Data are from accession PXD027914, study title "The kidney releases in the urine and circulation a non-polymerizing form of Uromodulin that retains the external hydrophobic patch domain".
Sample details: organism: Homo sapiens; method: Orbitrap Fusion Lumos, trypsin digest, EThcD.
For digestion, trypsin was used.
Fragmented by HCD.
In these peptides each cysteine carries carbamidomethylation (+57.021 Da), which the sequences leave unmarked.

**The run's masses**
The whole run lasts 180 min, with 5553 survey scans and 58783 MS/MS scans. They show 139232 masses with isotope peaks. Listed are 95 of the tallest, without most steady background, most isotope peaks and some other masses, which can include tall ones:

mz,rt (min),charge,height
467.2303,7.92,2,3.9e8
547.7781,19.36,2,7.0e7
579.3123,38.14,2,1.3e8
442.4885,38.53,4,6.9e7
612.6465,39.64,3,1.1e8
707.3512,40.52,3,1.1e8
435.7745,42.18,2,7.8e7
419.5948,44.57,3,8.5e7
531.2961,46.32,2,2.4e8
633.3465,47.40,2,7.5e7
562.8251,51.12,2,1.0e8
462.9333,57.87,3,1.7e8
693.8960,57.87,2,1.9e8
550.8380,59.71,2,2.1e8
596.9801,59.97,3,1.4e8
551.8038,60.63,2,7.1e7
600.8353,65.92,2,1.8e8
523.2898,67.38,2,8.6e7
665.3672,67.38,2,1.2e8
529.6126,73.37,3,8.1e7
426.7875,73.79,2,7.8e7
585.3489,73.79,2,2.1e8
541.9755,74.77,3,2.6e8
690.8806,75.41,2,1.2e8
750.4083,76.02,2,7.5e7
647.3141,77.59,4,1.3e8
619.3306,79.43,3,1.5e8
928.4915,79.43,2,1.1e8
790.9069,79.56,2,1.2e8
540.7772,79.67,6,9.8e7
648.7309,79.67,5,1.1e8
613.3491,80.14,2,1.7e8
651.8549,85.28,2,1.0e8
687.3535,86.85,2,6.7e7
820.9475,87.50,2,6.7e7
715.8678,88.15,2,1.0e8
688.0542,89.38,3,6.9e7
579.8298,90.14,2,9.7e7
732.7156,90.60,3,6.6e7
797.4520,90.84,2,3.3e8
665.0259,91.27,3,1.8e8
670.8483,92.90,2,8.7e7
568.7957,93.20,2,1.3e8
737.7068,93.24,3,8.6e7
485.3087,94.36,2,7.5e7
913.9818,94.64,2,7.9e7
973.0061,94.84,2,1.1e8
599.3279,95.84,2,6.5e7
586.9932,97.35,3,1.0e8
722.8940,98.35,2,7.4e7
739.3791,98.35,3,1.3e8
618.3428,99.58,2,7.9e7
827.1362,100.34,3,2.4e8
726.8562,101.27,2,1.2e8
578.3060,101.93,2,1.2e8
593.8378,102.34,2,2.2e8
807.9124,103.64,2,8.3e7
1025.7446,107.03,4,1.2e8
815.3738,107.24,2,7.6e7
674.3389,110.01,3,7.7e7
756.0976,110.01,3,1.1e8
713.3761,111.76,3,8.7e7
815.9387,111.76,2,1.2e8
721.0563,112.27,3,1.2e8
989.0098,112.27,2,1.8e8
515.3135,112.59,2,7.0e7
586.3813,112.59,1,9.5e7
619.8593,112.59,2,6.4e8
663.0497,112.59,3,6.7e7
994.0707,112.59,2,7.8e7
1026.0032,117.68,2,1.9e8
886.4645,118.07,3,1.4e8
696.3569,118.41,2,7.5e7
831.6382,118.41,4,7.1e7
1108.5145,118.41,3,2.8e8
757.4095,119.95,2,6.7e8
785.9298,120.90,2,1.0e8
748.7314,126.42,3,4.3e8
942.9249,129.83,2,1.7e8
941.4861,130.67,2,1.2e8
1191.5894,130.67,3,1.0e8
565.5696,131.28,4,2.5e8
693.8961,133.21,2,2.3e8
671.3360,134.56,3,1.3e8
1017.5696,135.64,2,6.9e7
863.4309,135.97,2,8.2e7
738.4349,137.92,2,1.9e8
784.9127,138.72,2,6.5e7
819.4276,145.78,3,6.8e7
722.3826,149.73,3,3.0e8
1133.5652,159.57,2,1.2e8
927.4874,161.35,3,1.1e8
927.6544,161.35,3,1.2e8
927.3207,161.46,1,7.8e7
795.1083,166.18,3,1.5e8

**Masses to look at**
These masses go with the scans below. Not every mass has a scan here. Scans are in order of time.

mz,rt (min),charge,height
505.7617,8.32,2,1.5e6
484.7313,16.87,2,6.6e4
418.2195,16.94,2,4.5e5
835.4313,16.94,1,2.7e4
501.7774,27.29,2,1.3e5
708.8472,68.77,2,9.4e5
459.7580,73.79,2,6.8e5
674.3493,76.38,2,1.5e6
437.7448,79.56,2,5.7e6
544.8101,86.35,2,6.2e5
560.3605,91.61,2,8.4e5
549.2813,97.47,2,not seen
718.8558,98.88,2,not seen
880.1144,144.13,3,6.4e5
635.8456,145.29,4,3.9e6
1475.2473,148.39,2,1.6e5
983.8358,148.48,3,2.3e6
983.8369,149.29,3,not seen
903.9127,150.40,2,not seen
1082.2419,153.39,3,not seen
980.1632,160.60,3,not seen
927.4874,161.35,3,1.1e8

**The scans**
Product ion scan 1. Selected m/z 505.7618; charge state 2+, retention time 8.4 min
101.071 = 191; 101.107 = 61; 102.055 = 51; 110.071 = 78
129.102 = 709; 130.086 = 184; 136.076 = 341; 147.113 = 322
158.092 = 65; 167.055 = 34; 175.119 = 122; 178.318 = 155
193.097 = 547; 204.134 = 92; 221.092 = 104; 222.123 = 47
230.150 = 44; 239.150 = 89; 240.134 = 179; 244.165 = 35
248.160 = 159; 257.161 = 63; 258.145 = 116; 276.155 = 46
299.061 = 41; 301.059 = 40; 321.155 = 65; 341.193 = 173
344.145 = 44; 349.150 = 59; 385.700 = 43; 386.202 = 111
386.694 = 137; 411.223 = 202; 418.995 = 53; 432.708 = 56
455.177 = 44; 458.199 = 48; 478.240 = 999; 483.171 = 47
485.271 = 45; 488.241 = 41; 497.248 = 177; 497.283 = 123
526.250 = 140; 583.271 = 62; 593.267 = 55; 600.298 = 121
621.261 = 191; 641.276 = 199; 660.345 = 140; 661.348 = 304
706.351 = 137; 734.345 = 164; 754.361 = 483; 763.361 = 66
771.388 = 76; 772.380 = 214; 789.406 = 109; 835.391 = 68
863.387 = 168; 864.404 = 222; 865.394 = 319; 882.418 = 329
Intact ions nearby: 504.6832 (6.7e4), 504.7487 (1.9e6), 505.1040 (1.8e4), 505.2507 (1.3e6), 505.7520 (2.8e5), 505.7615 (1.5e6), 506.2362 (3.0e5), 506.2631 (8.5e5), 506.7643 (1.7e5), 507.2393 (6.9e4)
Peak assignments: 147.113 -> y1; 248.160 -> y2; 411.223 -> y3; 526.250 -> y4; 641.276 -> y5; 754.361 -> y6; 882.418 -> y7; 257.161 -> b2; 485.271 -> b4; 600.298 -> b5; 763.361 -> b6; 864.404 -> b7; 432.708 -> b7^2; 129.102 -> y1-H2O; 130.086 -> y1-NH3; 230.150 -> y2-H2O; 865.394 -> y7-NH3; 239.150 -> b2-H2O; 240.134 -> b2-NH3; 583.271 -> b5-NH3; 101.107 -> a1; 497.248 -> parent-NH3^2; 344.145 -> internal IDD; 101.071 -> immonium Q; 136.076 -> immonium Y
Possible sequences:
- KQIDDYTK, probability 0.99
Probably mixed in: GYQYGVHGK (2+), giving 204.134 -> y2; 221.092 -> b2; 341.193 -> y3; 349.150 -> b3; 497.283 -> y5; 660.345 -> y6

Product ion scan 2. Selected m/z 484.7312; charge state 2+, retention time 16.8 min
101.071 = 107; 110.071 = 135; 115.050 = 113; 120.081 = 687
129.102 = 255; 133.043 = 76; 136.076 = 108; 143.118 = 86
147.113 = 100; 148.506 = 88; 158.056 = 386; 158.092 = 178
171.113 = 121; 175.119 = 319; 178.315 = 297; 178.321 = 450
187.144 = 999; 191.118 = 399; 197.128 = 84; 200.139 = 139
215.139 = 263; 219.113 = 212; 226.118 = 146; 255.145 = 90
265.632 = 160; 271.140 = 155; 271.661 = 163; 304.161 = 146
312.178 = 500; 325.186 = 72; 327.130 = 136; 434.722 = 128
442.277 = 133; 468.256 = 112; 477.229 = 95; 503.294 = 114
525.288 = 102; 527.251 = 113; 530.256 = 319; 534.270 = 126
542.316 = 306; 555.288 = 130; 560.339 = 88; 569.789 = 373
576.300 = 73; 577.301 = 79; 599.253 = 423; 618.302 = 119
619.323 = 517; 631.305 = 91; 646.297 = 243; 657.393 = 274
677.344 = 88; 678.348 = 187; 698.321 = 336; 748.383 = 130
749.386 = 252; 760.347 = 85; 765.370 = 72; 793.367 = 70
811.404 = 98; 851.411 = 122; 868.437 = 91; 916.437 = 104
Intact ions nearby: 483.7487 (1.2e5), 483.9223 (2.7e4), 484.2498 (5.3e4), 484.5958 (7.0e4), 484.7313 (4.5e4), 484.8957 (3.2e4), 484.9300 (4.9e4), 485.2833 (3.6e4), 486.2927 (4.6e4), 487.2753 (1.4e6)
Peak assignments: 175.119 -> y1; 312.178 -> y2; 599.253 -> y5; 698.321 -> y6; 811.404 -> y7; 158.056 -> b1; 271.140 -> b2; 158.092 -> y1-NH3; 110.071 -> immonium H
Possible sequences:
- [Carbamyl]-NIVDGDHR, probability 0.90

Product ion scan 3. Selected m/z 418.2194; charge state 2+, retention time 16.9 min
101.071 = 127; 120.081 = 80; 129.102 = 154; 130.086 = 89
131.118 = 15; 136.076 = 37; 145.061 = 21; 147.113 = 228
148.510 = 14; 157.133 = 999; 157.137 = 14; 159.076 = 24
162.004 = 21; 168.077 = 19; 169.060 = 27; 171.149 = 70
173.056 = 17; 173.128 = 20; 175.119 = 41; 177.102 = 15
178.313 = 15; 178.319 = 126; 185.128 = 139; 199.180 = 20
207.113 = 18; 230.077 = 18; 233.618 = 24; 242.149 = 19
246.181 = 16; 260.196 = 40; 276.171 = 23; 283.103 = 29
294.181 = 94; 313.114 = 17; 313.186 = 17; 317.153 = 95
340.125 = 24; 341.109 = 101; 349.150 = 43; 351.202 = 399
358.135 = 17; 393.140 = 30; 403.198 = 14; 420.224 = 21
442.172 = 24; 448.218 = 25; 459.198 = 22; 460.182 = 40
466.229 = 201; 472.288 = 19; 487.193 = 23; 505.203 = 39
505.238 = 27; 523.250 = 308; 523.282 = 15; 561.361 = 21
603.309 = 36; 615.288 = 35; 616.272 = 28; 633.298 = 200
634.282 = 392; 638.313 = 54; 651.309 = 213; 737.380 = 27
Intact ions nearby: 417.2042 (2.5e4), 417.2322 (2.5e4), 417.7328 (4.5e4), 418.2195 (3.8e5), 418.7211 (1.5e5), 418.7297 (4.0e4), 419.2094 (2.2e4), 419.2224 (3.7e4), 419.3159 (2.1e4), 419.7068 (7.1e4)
Peak assignments: 147.113 -> y1; 294.181 -> y2; 351.202 -> y3; 466.229 -> y4; 233.618 -> y4^2; 523.250 -> y5; 651.309 -> y6; 185.128 -> b2; 313.186 -> b3; 129.102 -> y1-H2O; 130.086 -> y1-NH3; 276.171 -> y2-H2O; 448.218 -> y4-H2O; 505.238 -> y5-H2O; 633.298 -> y6-H2O; 634.282 -> y6-NH3; 317.153 -> y6-H2O^2; 157.133 -> a2; 145.061 -> internal GD-CO; 173.056 -> internal GD; 230.077 -> internal GDG; 242.149 -> internal IQ; 358.135 -> internal QGDG; 101.071 -> immonium Q; 120.081 -> immonium F
Possible sequences:
- AIQGDGFK, probability 0.99

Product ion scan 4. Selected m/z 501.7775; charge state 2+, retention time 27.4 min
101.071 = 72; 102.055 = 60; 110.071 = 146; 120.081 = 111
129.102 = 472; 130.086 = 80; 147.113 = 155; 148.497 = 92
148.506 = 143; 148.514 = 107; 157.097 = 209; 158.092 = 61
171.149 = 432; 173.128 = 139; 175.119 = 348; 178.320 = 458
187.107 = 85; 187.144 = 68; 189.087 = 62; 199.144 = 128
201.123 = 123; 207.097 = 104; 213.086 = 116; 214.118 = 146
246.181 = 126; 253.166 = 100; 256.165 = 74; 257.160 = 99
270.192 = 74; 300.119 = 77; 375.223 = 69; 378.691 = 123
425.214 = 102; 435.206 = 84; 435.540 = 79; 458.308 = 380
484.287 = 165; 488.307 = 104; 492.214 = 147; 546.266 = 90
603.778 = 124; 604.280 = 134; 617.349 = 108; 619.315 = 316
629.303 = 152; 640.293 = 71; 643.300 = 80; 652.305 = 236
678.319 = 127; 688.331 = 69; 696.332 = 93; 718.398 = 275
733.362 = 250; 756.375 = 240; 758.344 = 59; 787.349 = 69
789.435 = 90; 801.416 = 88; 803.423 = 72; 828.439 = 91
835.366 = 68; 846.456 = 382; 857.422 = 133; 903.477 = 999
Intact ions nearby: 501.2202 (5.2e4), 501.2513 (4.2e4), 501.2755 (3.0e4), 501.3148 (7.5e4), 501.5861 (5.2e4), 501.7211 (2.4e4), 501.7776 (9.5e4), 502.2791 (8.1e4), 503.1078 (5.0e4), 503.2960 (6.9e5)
Peak assignments: none
Possible sequences: unassigned

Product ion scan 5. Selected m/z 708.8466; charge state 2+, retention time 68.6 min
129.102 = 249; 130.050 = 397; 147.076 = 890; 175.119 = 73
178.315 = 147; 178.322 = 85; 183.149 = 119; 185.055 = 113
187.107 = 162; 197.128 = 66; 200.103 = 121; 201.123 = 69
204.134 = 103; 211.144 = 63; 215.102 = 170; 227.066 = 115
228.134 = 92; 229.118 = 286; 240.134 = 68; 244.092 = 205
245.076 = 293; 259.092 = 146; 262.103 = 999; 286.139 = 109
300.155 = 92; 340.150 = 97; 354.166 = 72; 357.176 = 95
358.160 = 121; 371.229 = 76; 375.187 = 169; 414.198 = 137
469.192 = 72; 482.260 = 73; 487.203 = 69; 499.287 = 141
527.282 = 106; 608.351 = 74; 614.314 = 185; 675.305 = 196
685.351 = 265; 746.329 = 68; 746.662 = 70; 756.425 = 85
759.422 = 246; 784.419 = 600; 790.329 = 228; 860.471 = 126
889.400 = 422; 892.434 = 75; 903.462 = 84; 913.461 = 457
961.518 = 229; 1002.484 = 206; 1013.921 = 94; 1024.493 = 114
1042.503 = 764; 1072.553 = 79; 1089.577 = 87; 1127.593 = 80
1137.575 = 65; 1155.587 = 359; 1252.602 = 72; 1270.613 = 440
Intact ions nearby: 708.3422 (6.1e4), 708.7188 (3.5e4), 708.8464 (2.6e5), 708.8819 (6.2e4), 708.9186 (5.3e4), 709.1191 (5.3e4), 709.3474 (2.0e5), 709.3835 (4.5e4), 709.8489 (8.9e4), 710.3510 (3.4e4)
Peak assignments: 147.076 -> y1; 262.103 -> y2; 375.187 -> y3; 371.229 -> b3; 499.287 -> b4; 614.314 -> b5; 685.351 -> b6; 784.419 -> b7; 913.461 -> b8; 1042.503 -> b9; 1155.587 -> b10; 1270.613 -> b11; 130.050 -> y1-NH3; 244.092 -> y2-H2O; 245.076 -> y2-NH3; 357.176 -> y3-H2O; 358.160 -> y3-NH3; 487.203 -> y4-NH3; 240.134 -> b2-H2O; 482.260 -> b4-NH3; 1024.493 -> b9-H2O; 1137.575 -> b10-H2O; 1252.602 -> b11-H2O; 756.425 -> a7; 1127.593 -> a10; 201.123 -> internal VE-CO; 229.118 -> internal VE; 259.092 -> internal EE; 286.139 -> internal DAV; 300.155 -> internal AVE; 414.198 -> internal QDAV
Possible sequences:
- KELQDAVEELDQ, probability 0.99

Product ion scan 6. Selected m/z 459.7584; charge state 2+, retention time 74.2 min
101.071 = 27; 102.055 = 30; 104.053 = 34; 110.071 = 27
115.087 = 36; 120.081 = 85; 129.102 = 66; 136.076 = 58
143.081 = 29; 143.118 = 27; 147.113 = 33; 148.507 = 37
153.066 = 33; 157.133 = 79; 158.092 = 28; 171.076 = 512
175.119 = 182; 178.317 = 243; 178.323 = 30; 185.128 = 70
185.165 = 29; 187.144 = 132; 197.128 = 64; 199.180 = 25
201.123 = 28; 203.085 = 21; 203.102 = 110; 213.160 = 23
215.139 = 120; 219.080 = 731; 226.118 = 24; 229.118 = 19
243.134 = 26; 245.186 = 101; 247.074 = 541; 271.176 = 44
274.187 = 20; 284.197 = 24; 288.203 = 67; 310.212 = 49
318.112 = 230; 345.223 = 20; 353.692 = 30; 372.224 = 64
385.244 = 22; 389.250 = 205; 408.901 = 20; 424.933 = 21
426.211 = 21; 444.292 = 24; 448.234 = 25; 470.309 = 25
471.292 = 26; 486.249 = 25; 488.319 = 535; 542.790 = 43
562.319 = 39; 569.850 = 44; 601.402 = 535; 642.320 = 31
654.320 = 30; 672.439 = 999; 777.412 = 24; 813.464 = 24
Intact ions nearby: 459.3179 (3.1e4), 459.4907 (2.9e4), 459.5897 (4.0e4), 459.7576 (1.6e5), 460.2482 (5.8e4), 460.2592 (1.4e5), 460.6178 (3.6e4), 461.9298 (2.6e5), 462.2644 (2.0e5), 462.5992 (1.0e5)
Peak assignments: 175.119 -> y1; 288.203 -> y2; 389.250 -> y3; 488.319 -> y4; 601.402 -> y5; 672.439 -> y6; 247.074 -> b2; 318.112 -> b3; 158.092 -> y1-NH3; 271.176 -> y2-NH3; 372.224 -> y3-NH3; 470.309 -> y4-H2O; 471.292 -> y4-NH3; 219.080 -> a2; 157.133 -> internal AL-CO; 185.128 -> internal AL; 185.165 -> internal LV-CO; 187.144 -> internal TL-CO; 197.128 -> internal TL-H2O; 201.123 -> internal VT; 203.085 -> internal MA; 213.160 -> internal LV; 215.139 -> internal TL; 284.197 -> internal ALV; 385.244 -> internal ALVT; 104.053 -> immonium M
Possible sequences:
- DMALVTLR, probability 0.99

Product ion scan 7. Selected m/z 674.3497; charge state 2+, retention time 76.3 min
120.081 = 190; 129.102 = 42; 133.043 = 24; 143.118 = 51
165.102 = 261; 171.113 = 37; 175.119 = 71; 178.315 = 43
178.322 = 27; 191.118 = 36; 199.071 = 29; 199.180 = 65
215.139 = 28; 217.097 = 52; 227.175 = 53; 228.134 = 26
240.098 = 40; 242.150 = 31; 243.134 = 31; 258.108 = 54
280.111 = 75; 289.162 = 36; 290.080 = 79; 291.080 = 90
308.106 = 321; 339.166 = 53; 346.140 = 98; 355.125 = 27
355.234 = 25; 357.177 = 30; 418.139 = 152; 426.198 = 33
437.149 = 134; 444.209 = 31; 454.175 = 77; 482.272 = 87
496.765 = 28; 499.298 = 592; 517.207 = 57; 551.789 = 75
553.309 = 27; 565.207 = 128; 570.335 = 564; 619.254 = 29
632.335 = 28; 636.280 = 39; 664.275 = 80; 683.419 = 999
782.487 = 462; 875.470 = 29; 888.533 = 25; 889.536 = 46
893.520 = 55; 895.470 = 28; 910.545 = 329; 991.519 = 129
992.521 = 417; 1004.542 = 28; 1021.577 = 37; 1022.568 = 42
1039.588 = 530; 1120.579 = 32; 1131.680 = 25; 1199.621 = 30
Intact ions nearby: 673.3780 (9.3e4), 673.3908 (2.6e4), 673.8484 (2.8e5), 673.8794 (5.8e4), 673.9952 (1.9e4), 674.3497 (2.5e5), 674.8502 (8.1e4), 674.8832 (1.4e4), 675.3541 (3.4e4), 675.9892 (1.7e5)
Peak assignments: none
Possible sequences: unassigned
Part of the spectrum fits: FCEQVLAPLNR (2+), giving 175.119 -> y1; 289.162 -> y2; 308.106 -> b2; 437.149 -> b3; 499.298 -> y4; 565.207 -> b4; 570.335 -> y5; 664.275 -> b5; 683.419 -> y6; 782.487 -> y7; 910.545 -> y8; 1039.588 -> y9; 1199.621 -> y10

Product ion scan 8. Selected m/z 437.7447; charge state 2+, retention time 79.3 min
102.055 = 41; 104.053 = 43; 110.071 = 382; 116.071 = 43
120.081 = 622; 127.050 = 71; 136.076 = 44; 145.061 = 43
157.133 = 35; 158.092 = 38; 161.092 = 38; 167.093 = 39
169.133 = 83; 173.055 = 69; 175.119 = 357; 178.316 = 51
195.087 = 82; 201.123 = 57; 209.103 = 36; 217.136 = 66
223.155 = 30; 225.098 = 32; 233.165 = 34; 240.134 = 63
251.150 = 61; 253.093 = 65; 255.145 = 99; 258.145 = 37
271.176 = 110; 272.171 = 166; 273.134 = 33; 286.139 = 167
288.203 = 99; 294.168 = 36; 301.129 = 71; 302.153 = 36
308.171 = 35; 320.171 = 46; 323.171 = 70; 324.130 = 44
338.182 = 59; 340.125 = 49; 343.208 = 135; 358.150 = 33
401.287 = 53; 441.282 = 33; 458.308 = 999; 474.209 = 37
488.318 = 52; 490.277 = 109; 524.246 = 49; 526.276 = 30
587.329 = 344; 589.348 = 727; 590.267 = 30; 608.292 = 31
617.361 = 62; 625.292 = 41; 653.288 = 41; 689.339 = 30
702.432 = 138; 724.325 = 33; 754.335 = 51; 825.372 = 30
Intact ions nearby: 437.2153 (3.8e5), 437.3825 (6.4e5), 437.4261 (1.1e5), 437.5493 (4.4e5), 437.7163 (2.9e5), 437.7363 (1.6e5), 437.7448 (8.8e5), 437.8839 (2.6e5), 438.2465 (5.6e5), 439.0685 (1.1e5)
Peak assignments: 175.119 -> y1; 288.203 -> y2; 401.287 -> y3; 458.308 -> y4; 589.348 -> y5; 702.432 -> y6; 173.055 -> b2; 286.139 -> b3; 158.092 -> y1-NH3; 271.176 -> y2-NH3; 441.282 -> y4-NH3; 343.208 -> y6-NH3^2; 145.061 -> a2; 258.145 -> a3; 302.153 -> internal LMG; 104.053 -> immonium M
Possible sequences:
- GDLMGILR, probability 0.99
Probably mixed in: TSLHADEAFLGHYHLSHDPFAPR (6+), giving 272.171 -> y2; 490.277 -> y4; 587.329 -> y5; 625.292 -> b6; 754.335 -> b7; 825.372 -> b8

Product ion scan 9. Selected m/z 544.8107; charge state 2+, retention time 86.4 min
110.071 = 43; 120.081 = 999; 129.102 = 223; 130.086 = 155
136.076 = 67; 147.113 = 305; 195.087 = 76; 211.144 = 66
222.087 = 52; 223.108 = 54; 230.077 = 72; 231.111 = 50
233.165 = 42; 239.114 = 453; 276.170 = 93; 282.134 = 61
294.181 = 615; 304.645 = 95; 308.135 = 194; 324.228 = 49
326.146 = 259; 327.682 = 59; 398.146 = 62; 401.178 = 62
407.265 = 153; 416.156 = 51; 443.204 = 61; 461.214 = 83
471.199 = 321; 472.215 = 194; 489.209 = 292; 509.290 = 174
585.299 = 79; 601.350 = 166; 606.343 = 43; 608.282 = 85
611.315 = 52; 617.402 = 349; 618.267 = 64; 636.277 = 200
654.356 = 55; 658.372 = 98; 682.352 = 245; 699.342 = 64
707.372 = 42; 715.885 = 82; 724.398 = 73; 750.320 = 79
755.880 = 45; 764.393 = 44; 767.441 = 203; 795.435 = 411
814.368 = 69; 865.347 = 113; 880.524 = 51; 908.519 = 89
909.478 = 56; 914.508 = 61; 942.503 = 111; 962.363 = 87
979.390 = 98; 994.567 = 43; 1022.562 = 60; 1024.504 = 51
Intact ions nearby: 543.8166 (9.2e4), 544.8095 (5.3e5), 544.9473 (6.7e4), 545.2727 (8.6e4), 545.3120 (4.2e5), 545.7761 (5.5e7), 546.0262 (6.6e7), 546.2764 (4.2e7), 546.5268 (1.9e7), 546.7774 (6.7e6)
Peak assignments: 147.113 -> y1; 294.181 -> y2; 407.265 -> y3; 211.144 -> b2; 611.315 -> b5; 682.352 -> b6; 795.435 -> b7; 942.503 -> b8; 129.102 -> y1-H2O; 130.086 -> y1-NH3; 276.170 -> y2-H2O; 654.356 -> a6; 767.441 -> a7; 914.508 -> a8; 401.178 -> internal DRE; 472.215 -> internal DREA; 120.081 -> immonium F
Possible sequences:
- LPDREALFK, probability 0.70

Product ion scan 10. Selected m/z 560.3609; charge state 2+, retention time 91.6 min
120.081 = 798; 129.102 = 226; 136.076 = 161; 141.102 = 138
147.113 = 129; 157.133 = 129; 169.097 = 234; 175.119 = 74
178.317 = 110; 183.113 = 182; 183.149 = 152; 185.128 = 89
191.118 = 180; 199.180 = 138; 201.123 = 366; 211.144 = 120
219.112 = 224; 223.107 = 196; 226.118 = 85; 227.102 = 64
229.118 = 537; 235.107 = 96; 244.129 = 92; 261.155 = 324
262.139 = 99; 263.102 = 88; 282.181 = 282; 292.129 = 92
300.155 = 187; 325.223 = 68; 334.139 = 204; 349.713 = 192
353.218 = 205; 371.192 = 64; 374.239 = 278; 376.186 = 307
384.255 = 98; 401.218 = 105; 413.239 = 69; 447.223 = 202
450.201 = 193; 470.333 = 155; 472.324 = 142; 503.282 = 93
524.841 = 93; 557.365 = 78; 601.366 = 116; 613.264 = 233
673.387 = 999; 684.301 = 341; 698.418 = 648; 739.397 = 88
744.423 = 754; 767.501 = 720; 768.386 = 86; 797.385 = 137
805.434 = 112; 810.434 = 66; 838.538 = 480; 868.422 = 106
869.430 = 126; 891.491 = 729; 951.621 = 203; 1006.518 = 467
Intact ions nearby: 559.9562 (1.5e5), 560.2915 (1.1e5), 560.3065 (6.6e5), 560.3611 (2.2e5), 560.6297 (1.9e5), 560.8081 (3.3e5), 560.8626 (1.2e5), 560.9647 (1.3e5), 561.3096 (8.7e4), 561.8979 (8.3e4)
Peak assignments: none
Possible sequences: unidentified
Part of the spectrum fits: LDFALGELNK (2+), giving 147.113 -> y1; 229.118 -> b2; 261.155 -> y2; 374.239 -> y3; 376.186 -> b3; 447.223 -> b4; 503.282 -> y4; 673.387 -> y6; 744.423 -> y7; 891.491 -> y8; 1006.518 -> y9

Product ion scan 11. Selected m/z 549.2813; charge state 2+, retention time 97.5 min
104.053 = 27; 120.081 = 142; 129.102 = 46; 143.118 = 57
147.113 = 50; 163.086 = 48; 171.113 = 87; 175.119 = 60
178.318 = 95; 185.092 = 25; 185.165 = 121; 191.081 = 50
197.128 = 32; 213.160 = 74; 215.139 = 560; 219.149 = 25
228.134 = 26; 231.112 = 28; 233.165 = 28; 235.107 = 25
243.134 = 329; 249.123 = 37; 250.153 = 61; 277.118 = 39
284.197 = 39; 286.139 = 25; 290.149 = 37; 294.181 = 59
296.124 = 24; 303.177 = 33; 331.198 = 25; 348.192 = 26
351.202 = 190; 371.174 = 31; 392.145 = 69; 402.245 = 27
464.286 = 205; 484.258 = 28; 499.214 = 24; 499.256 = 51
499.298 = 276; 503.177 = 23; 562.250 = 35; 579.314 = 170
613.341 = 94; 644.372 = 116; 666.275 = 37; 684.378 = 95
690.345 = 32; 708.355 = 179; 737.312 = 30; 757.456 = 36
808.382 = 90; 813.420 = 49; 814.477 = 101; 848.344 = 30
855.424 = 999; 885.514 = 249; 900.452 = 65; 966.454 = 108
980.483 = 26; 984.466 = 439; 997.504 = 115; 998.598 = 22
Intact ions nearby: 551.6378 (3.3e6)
Peak assignments: 147.113 -> y1; 294.181 -> y2; 351.202 -> y3; 464.286 -> y4; 579.314 -> y5; 708.355 -> y6; 855.424 -> y7; 984.466 -> y8; 243.134 -> b2; 129.102 -> y1-H2O; 690.345 -> y6-H2O; 966.454 -> y8-H2O; 215.139 -> a2; 249.123 -> internal EF-CO; 277.118 -> internal EF; 286.139 -> internal DLG; 392.145 -> internal FED; 120.081 -> immonium F
Possible sequences:
- IEFEDLGFK, probability 0.99
Probably mixed in: VALFSMPSEANPVQR (3+), giving 171.113 -> b2; 175.119 -> y1; 284.197 -> b3; 303.177 -> y2; 402.245 -> y3; 499.298 -> y4; 613.341 -> y5; 684.378 -> y6; 813.420 -> y7; 900.452 -> y8; 997.504 -> y9

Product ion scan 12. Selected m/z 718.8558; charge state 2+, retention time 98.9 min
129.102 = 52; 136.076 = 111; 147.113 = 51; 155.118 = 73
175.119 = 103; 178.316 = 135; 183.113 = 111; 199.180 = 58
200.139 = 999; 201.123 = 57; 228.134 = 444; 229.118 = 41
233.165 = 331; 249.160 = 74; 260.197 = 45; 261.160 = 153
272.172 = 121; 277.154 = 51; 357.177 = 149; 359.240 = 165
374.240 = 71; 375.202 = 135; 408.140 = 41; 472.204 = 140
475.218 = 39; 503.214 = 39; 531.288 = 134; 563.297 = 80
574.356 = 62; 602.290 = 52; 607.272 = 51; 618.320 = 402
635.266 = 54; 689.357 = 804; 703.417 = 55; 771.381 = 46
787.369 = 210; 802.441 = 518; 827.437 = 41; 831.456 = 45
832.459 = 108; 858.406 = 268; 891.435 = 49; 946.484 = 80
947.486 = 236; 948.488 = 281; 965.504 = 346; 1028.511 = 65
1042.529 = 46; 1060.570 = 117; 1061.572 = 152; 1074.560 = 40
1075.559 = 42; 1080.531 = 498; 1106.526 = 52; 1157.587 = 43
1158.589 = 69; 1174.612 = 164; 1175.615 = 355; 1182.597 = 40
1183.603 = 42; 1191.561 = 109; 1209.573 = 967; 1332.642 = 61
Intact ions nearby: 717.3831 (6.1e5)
Peak assignments: 175.119 -> y1; 359.240 -> y3; 531.288 -> y5; 618.320 -> y6; 689.357 -> y7; 802.441 -> y8; 965.504 -> y9; 1080.531 -> y10; 1209.573 -> y11; 228.134 -> b2; 357.177 -> b3; 472.204 -> b4; 635.266 -> b5; 947.486 -> y9-H2O; 1191.561 -> y11-H2O; 200.139 -> a2; 607.272 -> a5; 249.160 -> internal YL-CO; 277.154 -> internal YL; 408.140 -> internal EDY; 136.076 -> immonium Y; 948.488 -> y9-H2O M+1
Possible sequences:
- NIEDYLASGDALR, probability 0.99
Probably mixed in: FLNLDEQSLNIK (2+), giving 147.113 -> y1; 260.197 -> y2; 261.160 -> b2; 374.240 -> y3; 375.202 -> b3; 574.356 -> y5; 831.456 -> y7; 946.484 -> y8

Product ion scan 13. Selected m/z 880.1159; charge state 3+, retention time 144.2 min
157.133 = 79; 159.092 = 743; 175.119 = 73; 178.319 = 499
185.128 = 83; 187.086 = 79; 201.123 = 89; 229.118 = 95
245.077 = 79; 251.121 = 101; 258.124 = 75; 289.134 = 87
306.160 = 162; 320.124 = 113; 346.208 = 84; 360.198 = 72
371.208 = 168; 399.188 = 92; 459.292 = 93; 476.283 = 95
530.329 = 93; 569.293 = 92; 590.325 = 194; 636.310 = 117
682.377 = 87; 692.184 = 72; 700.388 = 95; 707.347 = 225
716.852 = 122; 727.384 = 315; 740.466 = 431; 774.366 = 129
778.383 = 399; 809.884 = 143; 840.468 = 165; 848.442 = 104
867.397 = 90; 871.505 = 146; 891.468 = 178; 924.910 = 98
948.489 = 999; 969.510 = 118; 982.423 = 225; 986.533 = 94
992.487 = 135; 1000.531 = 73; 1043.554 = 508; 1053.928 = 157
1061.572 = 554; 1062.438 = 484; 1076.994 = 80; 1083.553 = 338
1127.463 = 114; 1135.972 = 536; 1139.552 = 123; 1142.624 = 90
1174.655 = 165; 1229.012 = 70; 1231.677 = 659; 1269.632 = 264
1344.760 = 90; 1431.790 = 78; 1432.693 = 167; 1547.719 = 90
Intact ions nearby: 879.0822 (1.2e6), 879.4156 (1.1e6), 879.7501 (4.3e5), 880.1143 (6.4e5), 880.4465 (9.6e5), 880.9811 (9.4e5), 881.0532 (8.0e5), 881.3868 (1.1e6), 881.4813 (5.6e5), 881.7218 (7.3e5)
Peak assignments: 346.208 -> y3; 459.292 -> y4; 530.329 -> y5; 740.466 -> y7; 871.505 -> y8; 986.533 -> y9; 1043.554 -> y10; 1142.624 -> y11; 992.487 -> b9; 1139.552 -> b10; 201.123 -> y2-NH3; 969.510 -> y9-NH3; 251.121 -> a2
Possible sequences:
- FMQADKGTLFLDEVGDMPLALQAK, probability 0.90
Probably mixed in: EVTSLGLLGIAAFEGQR (2+), giving 175.119 -> y1; 229.118 -> b2; 360.198 -> y3; 636.310 -> y5; 700.388 -> b7; 707.347 -> y6; 778.383 -> y7; 891.468 -> y8; 948.489 -> y9; 1061.572 -> y10; 1174.655 -> y11; 1231.677 -> y12; 1344.760 -> y13; 1431.790 -> y14

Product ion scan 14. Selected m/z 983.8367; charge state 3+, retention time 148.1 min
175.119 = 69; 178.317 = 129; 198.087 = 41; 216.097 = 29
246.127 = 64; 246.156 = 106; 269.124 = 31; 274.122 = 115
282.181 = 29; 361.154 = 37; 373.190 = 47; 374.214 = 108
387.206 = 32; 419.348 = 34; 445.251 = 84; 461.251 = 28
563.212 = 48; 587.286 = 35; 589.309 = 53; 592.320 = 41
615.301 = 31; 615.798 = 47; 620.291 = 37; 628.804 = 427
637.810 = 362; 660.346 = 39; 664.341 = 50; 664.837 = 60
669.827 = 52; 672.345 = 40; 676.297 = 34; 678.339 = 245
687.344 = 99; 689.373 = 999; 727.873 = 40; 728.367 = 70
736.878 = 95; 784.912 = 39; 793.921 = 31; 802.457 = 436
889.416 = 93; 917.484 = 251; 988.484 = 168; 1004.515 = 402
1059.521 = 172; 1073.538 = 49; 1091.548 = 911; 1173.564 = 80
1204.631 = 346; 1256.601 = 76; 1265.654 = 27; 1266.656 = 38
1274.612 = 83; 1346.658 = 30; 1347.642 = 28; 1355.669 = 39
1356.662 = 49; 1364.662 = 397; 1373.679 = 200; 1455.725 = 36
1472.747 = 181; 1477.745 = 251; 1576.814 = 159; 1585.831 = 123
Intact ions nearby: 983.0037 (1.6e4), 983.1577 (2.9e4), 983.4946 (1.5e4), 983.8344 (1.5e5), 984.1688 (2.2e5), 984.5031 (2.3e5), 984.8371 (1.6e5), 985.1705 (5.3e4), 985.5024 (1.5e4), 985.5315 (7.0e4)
Peak assignments: 175.119 -> y1; 246.156 -> y2; 374.214 -> y3; 445.251 -> y4; 592.320 -> y5; 689.373 -> y6; 802.457 -> y7; 917.484 -> y8; 1004.515 -> y9; 1091.548 -> y10; 1204.631 -> y11; 1364.662 -> y12; 1477.745 -> y13; 1576.814 -> y14; 461.251 -> b4; 589.309 -> b5; 660.346 -> b6; 889.416 -> b8; 988.484 -> b9; 1059.521 -> b10; 1173.564 -> b11; 587.286 -> b11^2; 1274.612 -> b12; 637.810 -> b12^2; 1373.679 -> b13; 687.344 -> b13^2; 1472.747 -> b14; 736.878 -> b14^2; 1585.831 -> b15; 672.345 -> y6-NH3; 1073.538 -> y10-H2O; 1346.658 -> y12-H2O; 1347.642 -> y12-NH3; 373.190 -> b3-NH3; 1256.601 -> b12-H2O; 628.804 -> b12-H2O^2; 1355.669 -> b13-H2O; 1356.662 -> b13-NH3; 678.339 -> b13-H2O^2; 1455.725 -> b14-NH3; 727.873 -> b14-H2O^2; 728.367 -> b14-NH3^2; 784.912 -> b15-NH3^2; 198.087 -> internal NT-H2O; 216.097 -> internal NT; 246.127 -> internal LC-CO; 274.122 -> internal LC; 361.154 -> internal CIS; 387.206 -> internal LCI
Possible sequences:
- KFNAQANDVANTVVLCISSDLPFAQAR, probability 0.99

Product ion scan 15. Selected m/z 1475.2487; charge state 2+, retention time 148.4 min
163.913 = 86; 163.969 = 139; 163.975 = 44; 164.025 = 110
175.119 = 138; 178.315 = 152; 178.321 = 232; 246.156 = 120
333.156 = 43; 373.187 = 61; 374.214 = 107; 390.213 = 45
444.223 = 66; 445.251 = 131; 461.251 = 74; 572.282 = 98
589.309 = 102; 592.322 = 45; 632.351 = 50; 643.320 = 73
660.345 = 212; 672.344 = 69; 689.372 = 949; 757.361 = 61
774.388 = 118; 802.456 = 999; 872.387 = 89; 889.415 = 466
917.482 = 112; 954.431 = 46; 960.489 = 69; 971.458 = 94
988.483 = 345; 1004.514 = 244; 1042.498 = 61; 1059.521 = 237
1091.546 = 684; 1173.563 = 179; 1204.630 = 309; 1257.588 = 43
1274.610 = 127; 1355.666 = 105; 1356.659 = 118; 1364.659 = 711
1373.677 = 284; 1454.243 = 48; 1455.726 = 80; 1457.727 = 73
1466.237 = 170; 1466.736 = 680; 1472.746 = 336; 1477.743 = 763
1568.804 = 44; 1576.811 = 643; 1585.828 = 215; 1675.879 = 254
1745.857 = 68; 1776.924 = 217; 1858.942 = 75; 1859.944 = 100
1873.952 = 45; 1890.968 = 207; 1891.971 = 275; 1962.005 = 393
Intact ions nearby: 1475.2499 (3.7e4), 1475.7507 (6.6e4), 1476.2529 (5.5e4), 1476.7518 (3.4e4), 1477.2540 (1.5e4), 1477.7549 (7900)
Same neutral mass as scan 14, in a different charge state and at about the same time. The peaks in common include scan 14's y7, y8, y9, y10, y11, y12, y13 and y14.
Peak assignments: 175.119 -> y1; 246.156 -> y2; 374.214 -> y3; 445.251 -> y4; 592.322 -> y5; 689.372 -> y6; 802.456 -> y7; 917.482 -> y8; 1004.514 -> y9; 1091.546 -> y10; 1204.630 -> y11; 1364.659 -> y12; 1477.743 -> y13; 1576.811 -> y14; 1675.879 -> y15; 1776.924 -> y16; 1890.968 -> y17; 1962.005 -> y18; 390.213 -> b3; 461.251 -> b4; 589.309 -> b5; 660.345 -> b6; 774.388 -> b7; 889.415 -> b8; 988.483 -> b9; 1059.521 -> b10; 1173.563 -> b11; 1274.610 -> b12; 1373.677 -> b13; 1472.746 -> b14; 1585.828 -> b15; 1745.857 -> b16; 1858.942 -> b17; 672.344 -> y6-NH3; 1873.952 -> y17-NH3; 373.187 -> b3-NH3; 444.223 -> b4-NH3; 572.282 -> b5-NH3; 643.320 -> b6-NH3; 757.361 -> b7-NH3; 872.387 -> b8-NH3; 971.458 -> b9-NH3; 1042.498 -> b10-NH3; 1257.588 -> b12-NH3; 1355.666 -> b13-H2O; 1356.659 -> b13-NH3; 1455.726 -> b14-NH3; 1568.804 -> b15-NH3; 632.351 -> a6; 960.489 -> a9; 1466.237 -> parent-H2O^2; 1466.736 -> parent-NH3^2; 333.156 -> internal FNA; 1859.944 -> b17 M+1; 1891.971 -> y17 M+1
Possible sequences:
- KFNAQANDVANTVVLCISSDLPFAQAR, probability 0.99

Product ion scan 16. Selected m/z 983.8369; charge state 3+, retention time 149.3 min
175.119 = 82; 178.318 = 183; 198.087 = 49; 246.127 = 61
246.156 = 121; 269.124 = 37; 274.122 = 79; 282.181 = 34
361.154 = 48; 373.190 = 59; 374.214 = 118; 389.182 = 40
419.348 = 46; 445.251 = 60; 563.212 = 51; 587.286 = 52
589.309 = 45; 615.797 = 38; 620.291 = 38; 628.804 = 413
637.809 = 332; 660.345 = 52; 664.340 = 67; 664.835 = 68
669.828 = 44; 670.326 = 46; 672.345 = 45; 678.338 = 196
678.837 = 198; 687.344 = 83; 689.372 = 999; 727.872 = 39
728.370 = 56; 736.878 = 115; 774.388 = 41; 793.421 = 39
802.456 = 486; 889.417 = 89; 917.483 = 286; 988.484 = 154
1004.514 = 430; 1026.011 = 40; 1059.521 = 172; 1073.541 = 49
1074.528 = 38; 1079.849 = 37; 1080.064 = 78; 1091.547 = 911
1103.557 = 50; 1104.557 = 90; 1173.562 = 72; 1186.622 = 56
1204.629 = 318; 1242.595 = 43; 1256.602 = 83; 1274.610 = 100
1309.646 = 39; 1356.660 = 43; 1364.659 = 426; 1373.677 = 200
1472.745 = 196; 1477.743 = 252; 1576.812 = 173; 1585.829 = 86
The same precursor as scan 14. Shared peaks include scan 14's y7, y8, y9, y10, y11, y12, y13 and y14.
Peak assignments: 175.119 -> y1; 246.156 -> y2; 374.214 -> y3; 445.251 -> y4; 689.372 -> y6; 802.456 -> y7; 917.483 -> y8; 1004.514 -> y9; 1091.547 -> y10; 1204.629 -> y11; 1364.659 -> y12; 1477.743 -> y13; 1576.812 -> y14; 589.309 -> b5; 660.345 -> b6; 774.388 -> b7; 889.417 -> b8; 988.484 -> b9; 1059.521 -> b10; 1173.562 -> b11; 587.286 -> b11^2; 1274.610 -> b12; 637.809 -> b12^2; 1373.677 -> b13; 687.344 -> b13^2; 1472.745 -> b14; 736.878 -> b14^2; 1585.829 -> b15; 793.421 -> b15^2; 1074.528 -> b20^2; 672.345 -> y6-NH3; 1073.541 -> y10-H2O; 1186.622 -> y11-H2O; 373.190 -> b3-NH3; 1256.602 -> b12-H2O; 628.804 -> b12-H2O^2; 1356.660 -> b13-NH3; 678.338 -> b13-H2O^2; 727.872 -> b14-H2O^2; 728.370 -> b14-NH3^2; 246.127 -> internal LC-CO; 274.122 -> internal LC; 361.154 -> internal CIS; 678.837 -> b13-H2O^2 M+1
Possible sequences:
- KFNAQANDVANTVVLCISSDLPFAQAR, probability 0.99

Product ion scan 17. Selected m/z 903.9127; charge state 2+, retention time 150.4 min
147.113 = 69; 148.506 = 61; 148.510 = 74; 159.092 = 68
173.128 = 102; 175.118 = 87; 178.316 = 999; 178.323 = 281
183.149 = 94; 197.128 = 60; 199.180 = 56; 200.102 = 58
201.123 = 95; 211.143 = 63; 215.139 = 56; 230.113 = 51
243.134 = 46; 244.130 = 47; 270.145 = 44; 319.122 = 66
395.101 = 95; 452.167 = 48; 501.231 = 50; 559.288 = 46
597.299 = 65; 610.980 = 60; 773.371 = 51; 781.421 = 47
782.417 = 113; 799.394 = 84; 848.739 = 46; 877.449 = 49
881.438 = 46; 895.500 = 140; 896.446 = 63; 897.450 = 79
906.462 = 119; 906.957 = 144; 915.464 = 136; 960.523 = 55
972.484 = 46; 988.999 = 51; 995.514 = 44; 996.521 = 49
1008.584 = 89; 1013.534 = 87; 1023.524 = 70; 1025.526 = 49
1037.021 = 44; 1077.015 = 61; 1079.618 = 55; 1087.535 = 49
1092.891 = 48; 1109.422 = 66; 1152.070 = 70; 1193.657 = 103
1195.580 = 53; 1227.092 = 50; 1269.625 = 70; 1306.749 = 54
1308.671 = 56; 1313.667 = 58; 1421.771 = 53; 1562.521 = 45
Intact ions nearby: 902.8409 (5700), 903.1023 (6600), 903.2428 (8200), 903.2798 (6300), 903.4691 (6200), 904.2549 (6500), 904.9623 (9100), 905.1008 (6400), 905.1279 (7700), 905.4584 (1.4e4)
Peak assignments: none
Possible sequences: none found

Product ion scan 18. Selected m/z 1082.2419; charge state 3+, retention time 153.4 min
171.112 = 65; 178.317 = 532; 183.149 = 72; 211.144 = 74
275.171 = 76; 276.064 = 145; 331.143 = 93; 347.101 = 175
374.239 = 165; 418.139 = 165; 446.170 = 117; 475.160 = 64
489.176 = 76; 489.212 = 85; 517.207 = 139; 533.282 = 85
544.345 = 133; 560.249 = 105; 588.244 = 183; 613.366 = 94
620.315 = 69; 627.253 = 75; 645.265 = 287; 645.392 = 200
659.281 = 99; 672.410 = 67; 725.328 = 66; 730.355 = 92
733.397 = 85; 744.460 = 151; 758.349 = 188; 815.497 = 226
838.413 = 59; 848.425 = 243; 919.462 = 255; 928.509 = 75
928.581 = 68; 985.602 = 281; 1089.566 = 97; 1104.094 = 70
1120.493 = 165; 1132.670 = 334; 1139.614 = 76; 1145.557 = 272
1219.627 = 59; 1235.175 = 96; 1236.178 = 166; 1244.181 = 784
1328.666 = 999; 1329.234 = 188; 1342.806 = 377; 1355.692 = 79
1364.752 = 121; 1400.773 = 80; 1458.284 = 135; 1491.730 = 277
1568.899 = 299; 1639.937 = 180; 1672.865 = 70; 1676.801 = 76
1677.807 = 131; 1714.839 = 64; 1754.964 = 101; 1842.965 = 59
Peak assignments: 275.171 -> y2; 374.239 -> y3; 544.345 -> y5; 645.392 -> y6; 744.460 -> y7; 815.497 -> y8; 928.581 -> y9; 985.602 -> y10; 1132.670 -> y11; 1342.806 -> y13; 1568.899 -> y15; 1639.937 -> y16; 1754.964 -> y17; 1244.181 -> y25^2; 1329.234 -> y27^2; 1364.752 -> y28^2; 171.112 -> b2; 331.143 -> b3; 446.170 -> b4; 517.207 -> b5; 588.244 -> b6; 645.265 -> b7; 758.349 -> b8; 1676.801 -> b18; 1235.175 -> y25-H2O^2; 627.253 -> b7-H2O; 489.212 -> a5; 560.249 -> a6; 730.355 -> a8; 183.149 -> internal IP-CO; 211.144 -> internal IP; 276.064 -> internal CD; 347.101 -> internal CDA; 418.139 -> internal CDAA; 533.282 -> internal PLAGGH; 1677.807 -> b18 M+1
Possible sequences:
- AVCDAAGIPLAGGHSIDAPEPIFGLAVTGIVQK, probability 0.99

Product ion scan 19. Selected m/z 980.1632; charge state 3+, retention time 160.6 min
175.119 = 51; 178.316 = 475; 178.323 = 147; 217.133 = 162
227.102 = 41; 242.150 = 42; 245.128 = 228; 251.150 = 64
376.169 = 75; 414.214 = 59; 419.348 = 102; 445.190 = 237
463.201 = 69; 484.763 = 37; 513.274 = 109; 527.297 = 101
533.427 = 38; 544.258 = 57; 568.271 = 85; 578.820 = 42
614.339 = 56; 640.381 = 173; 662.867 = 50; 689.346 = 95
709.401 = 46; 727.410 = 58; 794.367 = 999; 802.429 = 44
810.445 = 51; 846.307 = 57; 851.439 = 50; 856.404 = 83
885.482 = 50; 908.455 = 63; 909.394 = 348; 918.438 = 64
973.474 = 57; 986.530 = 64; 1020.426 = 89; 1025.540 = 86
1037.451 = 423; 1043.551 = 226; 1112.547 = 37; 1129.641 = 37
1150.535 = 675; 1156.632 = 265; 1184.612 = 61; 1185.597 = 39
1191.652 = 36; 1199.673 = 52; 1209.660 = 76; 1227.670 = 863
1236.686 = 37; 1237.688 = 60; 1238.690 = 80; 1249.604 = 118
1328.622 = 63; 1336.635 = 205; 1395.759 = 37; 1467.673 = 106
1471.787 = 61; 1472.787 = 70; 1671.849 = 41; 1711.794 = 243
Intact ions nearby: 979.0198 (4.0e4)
Peak assignments: 175.119 -> y1; 568.271 -> y4; 794.367 -> y6; 909.394 -> y7; 1037.451 -> y8; 1150.535 -> y9; 1249.604 -> y10; 1336.635 -> y11; 1467.673 -> y12; 1711.794 -> y14; 856.404 -> y14^2; 251.150 -> b2; 414.214 -> b3; 527.297 -> b4; 640.381 -> b5; 727.410 -> b6; 885.482 -> b8; 986.530 -> b9; 1043.551 -> b10; 1156.632 -> b11; 578.820 -> b11^2; 1227.670 -> b12; 614.339 -> b12^2; 662.867 -> b13^2; 1471.787 -> b14; 1020.426 -> y8-NH3; 709.401 -> b6-H2O; 810.445 -> b7-H2O; 484.763 -> b9-H2O^2; 1025.540 -> b10-H2O; 513.274 -> b10-H2O^2; 1209.660 -> b12-H2O; 1671.849 -> b16-H2O; 1199.673 -> a12; 217.133 -> internal PF-CO; 227.102 -> internal PE; 242.150 -> internal IQ; 245.128 -> internal PF; 376.169 -> internal PFM; 463.201 -> internal PFMS; 1472.787 -> b14 M+1
Possible sequences:
- HLYLLSTGTGLAPFMSVIQDPETYER, probability 0.99

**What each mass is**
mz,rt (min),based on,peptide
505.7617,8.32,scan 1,KQIDDYTK
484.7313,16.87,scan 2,[Carbamyl]-NIVDGDHR
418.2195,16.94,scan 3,AIQGDGFK
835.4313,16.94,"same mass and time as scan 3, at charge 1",AIQGDGFK
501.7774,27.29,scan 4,unknown
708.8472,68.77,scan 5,KELQDAVEELDQ
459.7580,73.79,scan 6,DMALVTLR
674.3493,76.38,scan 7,unknown
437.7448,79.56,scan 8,GDLMGILR
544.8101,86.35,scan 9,LPDREALFK (uncertain)
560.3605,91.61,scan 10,unknown
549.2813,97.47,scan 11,IEFEDLGFK
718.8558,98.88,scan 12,NIEDYLASGDALR
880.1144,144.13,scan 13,FMQADKGTLFLDEVGDMPLALQAK
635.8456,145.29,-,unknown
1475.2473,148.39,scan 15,KFNAQANDVANTVVLCISSDLPFAQAR
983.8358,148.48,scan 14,KFNAQANDVANTVVLCISSDLPFAQAR
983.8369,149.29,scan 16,KFNAQANDVANTVVLCISSDLPFAQAR
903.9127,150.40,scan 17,unknown
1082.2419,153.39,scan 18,AVCDAAGIPLAGGHSIDAPEPIFGLAVTGIVQK
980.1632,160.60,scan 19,HLYLLSTGTGLAPFMSVIQDPETYER
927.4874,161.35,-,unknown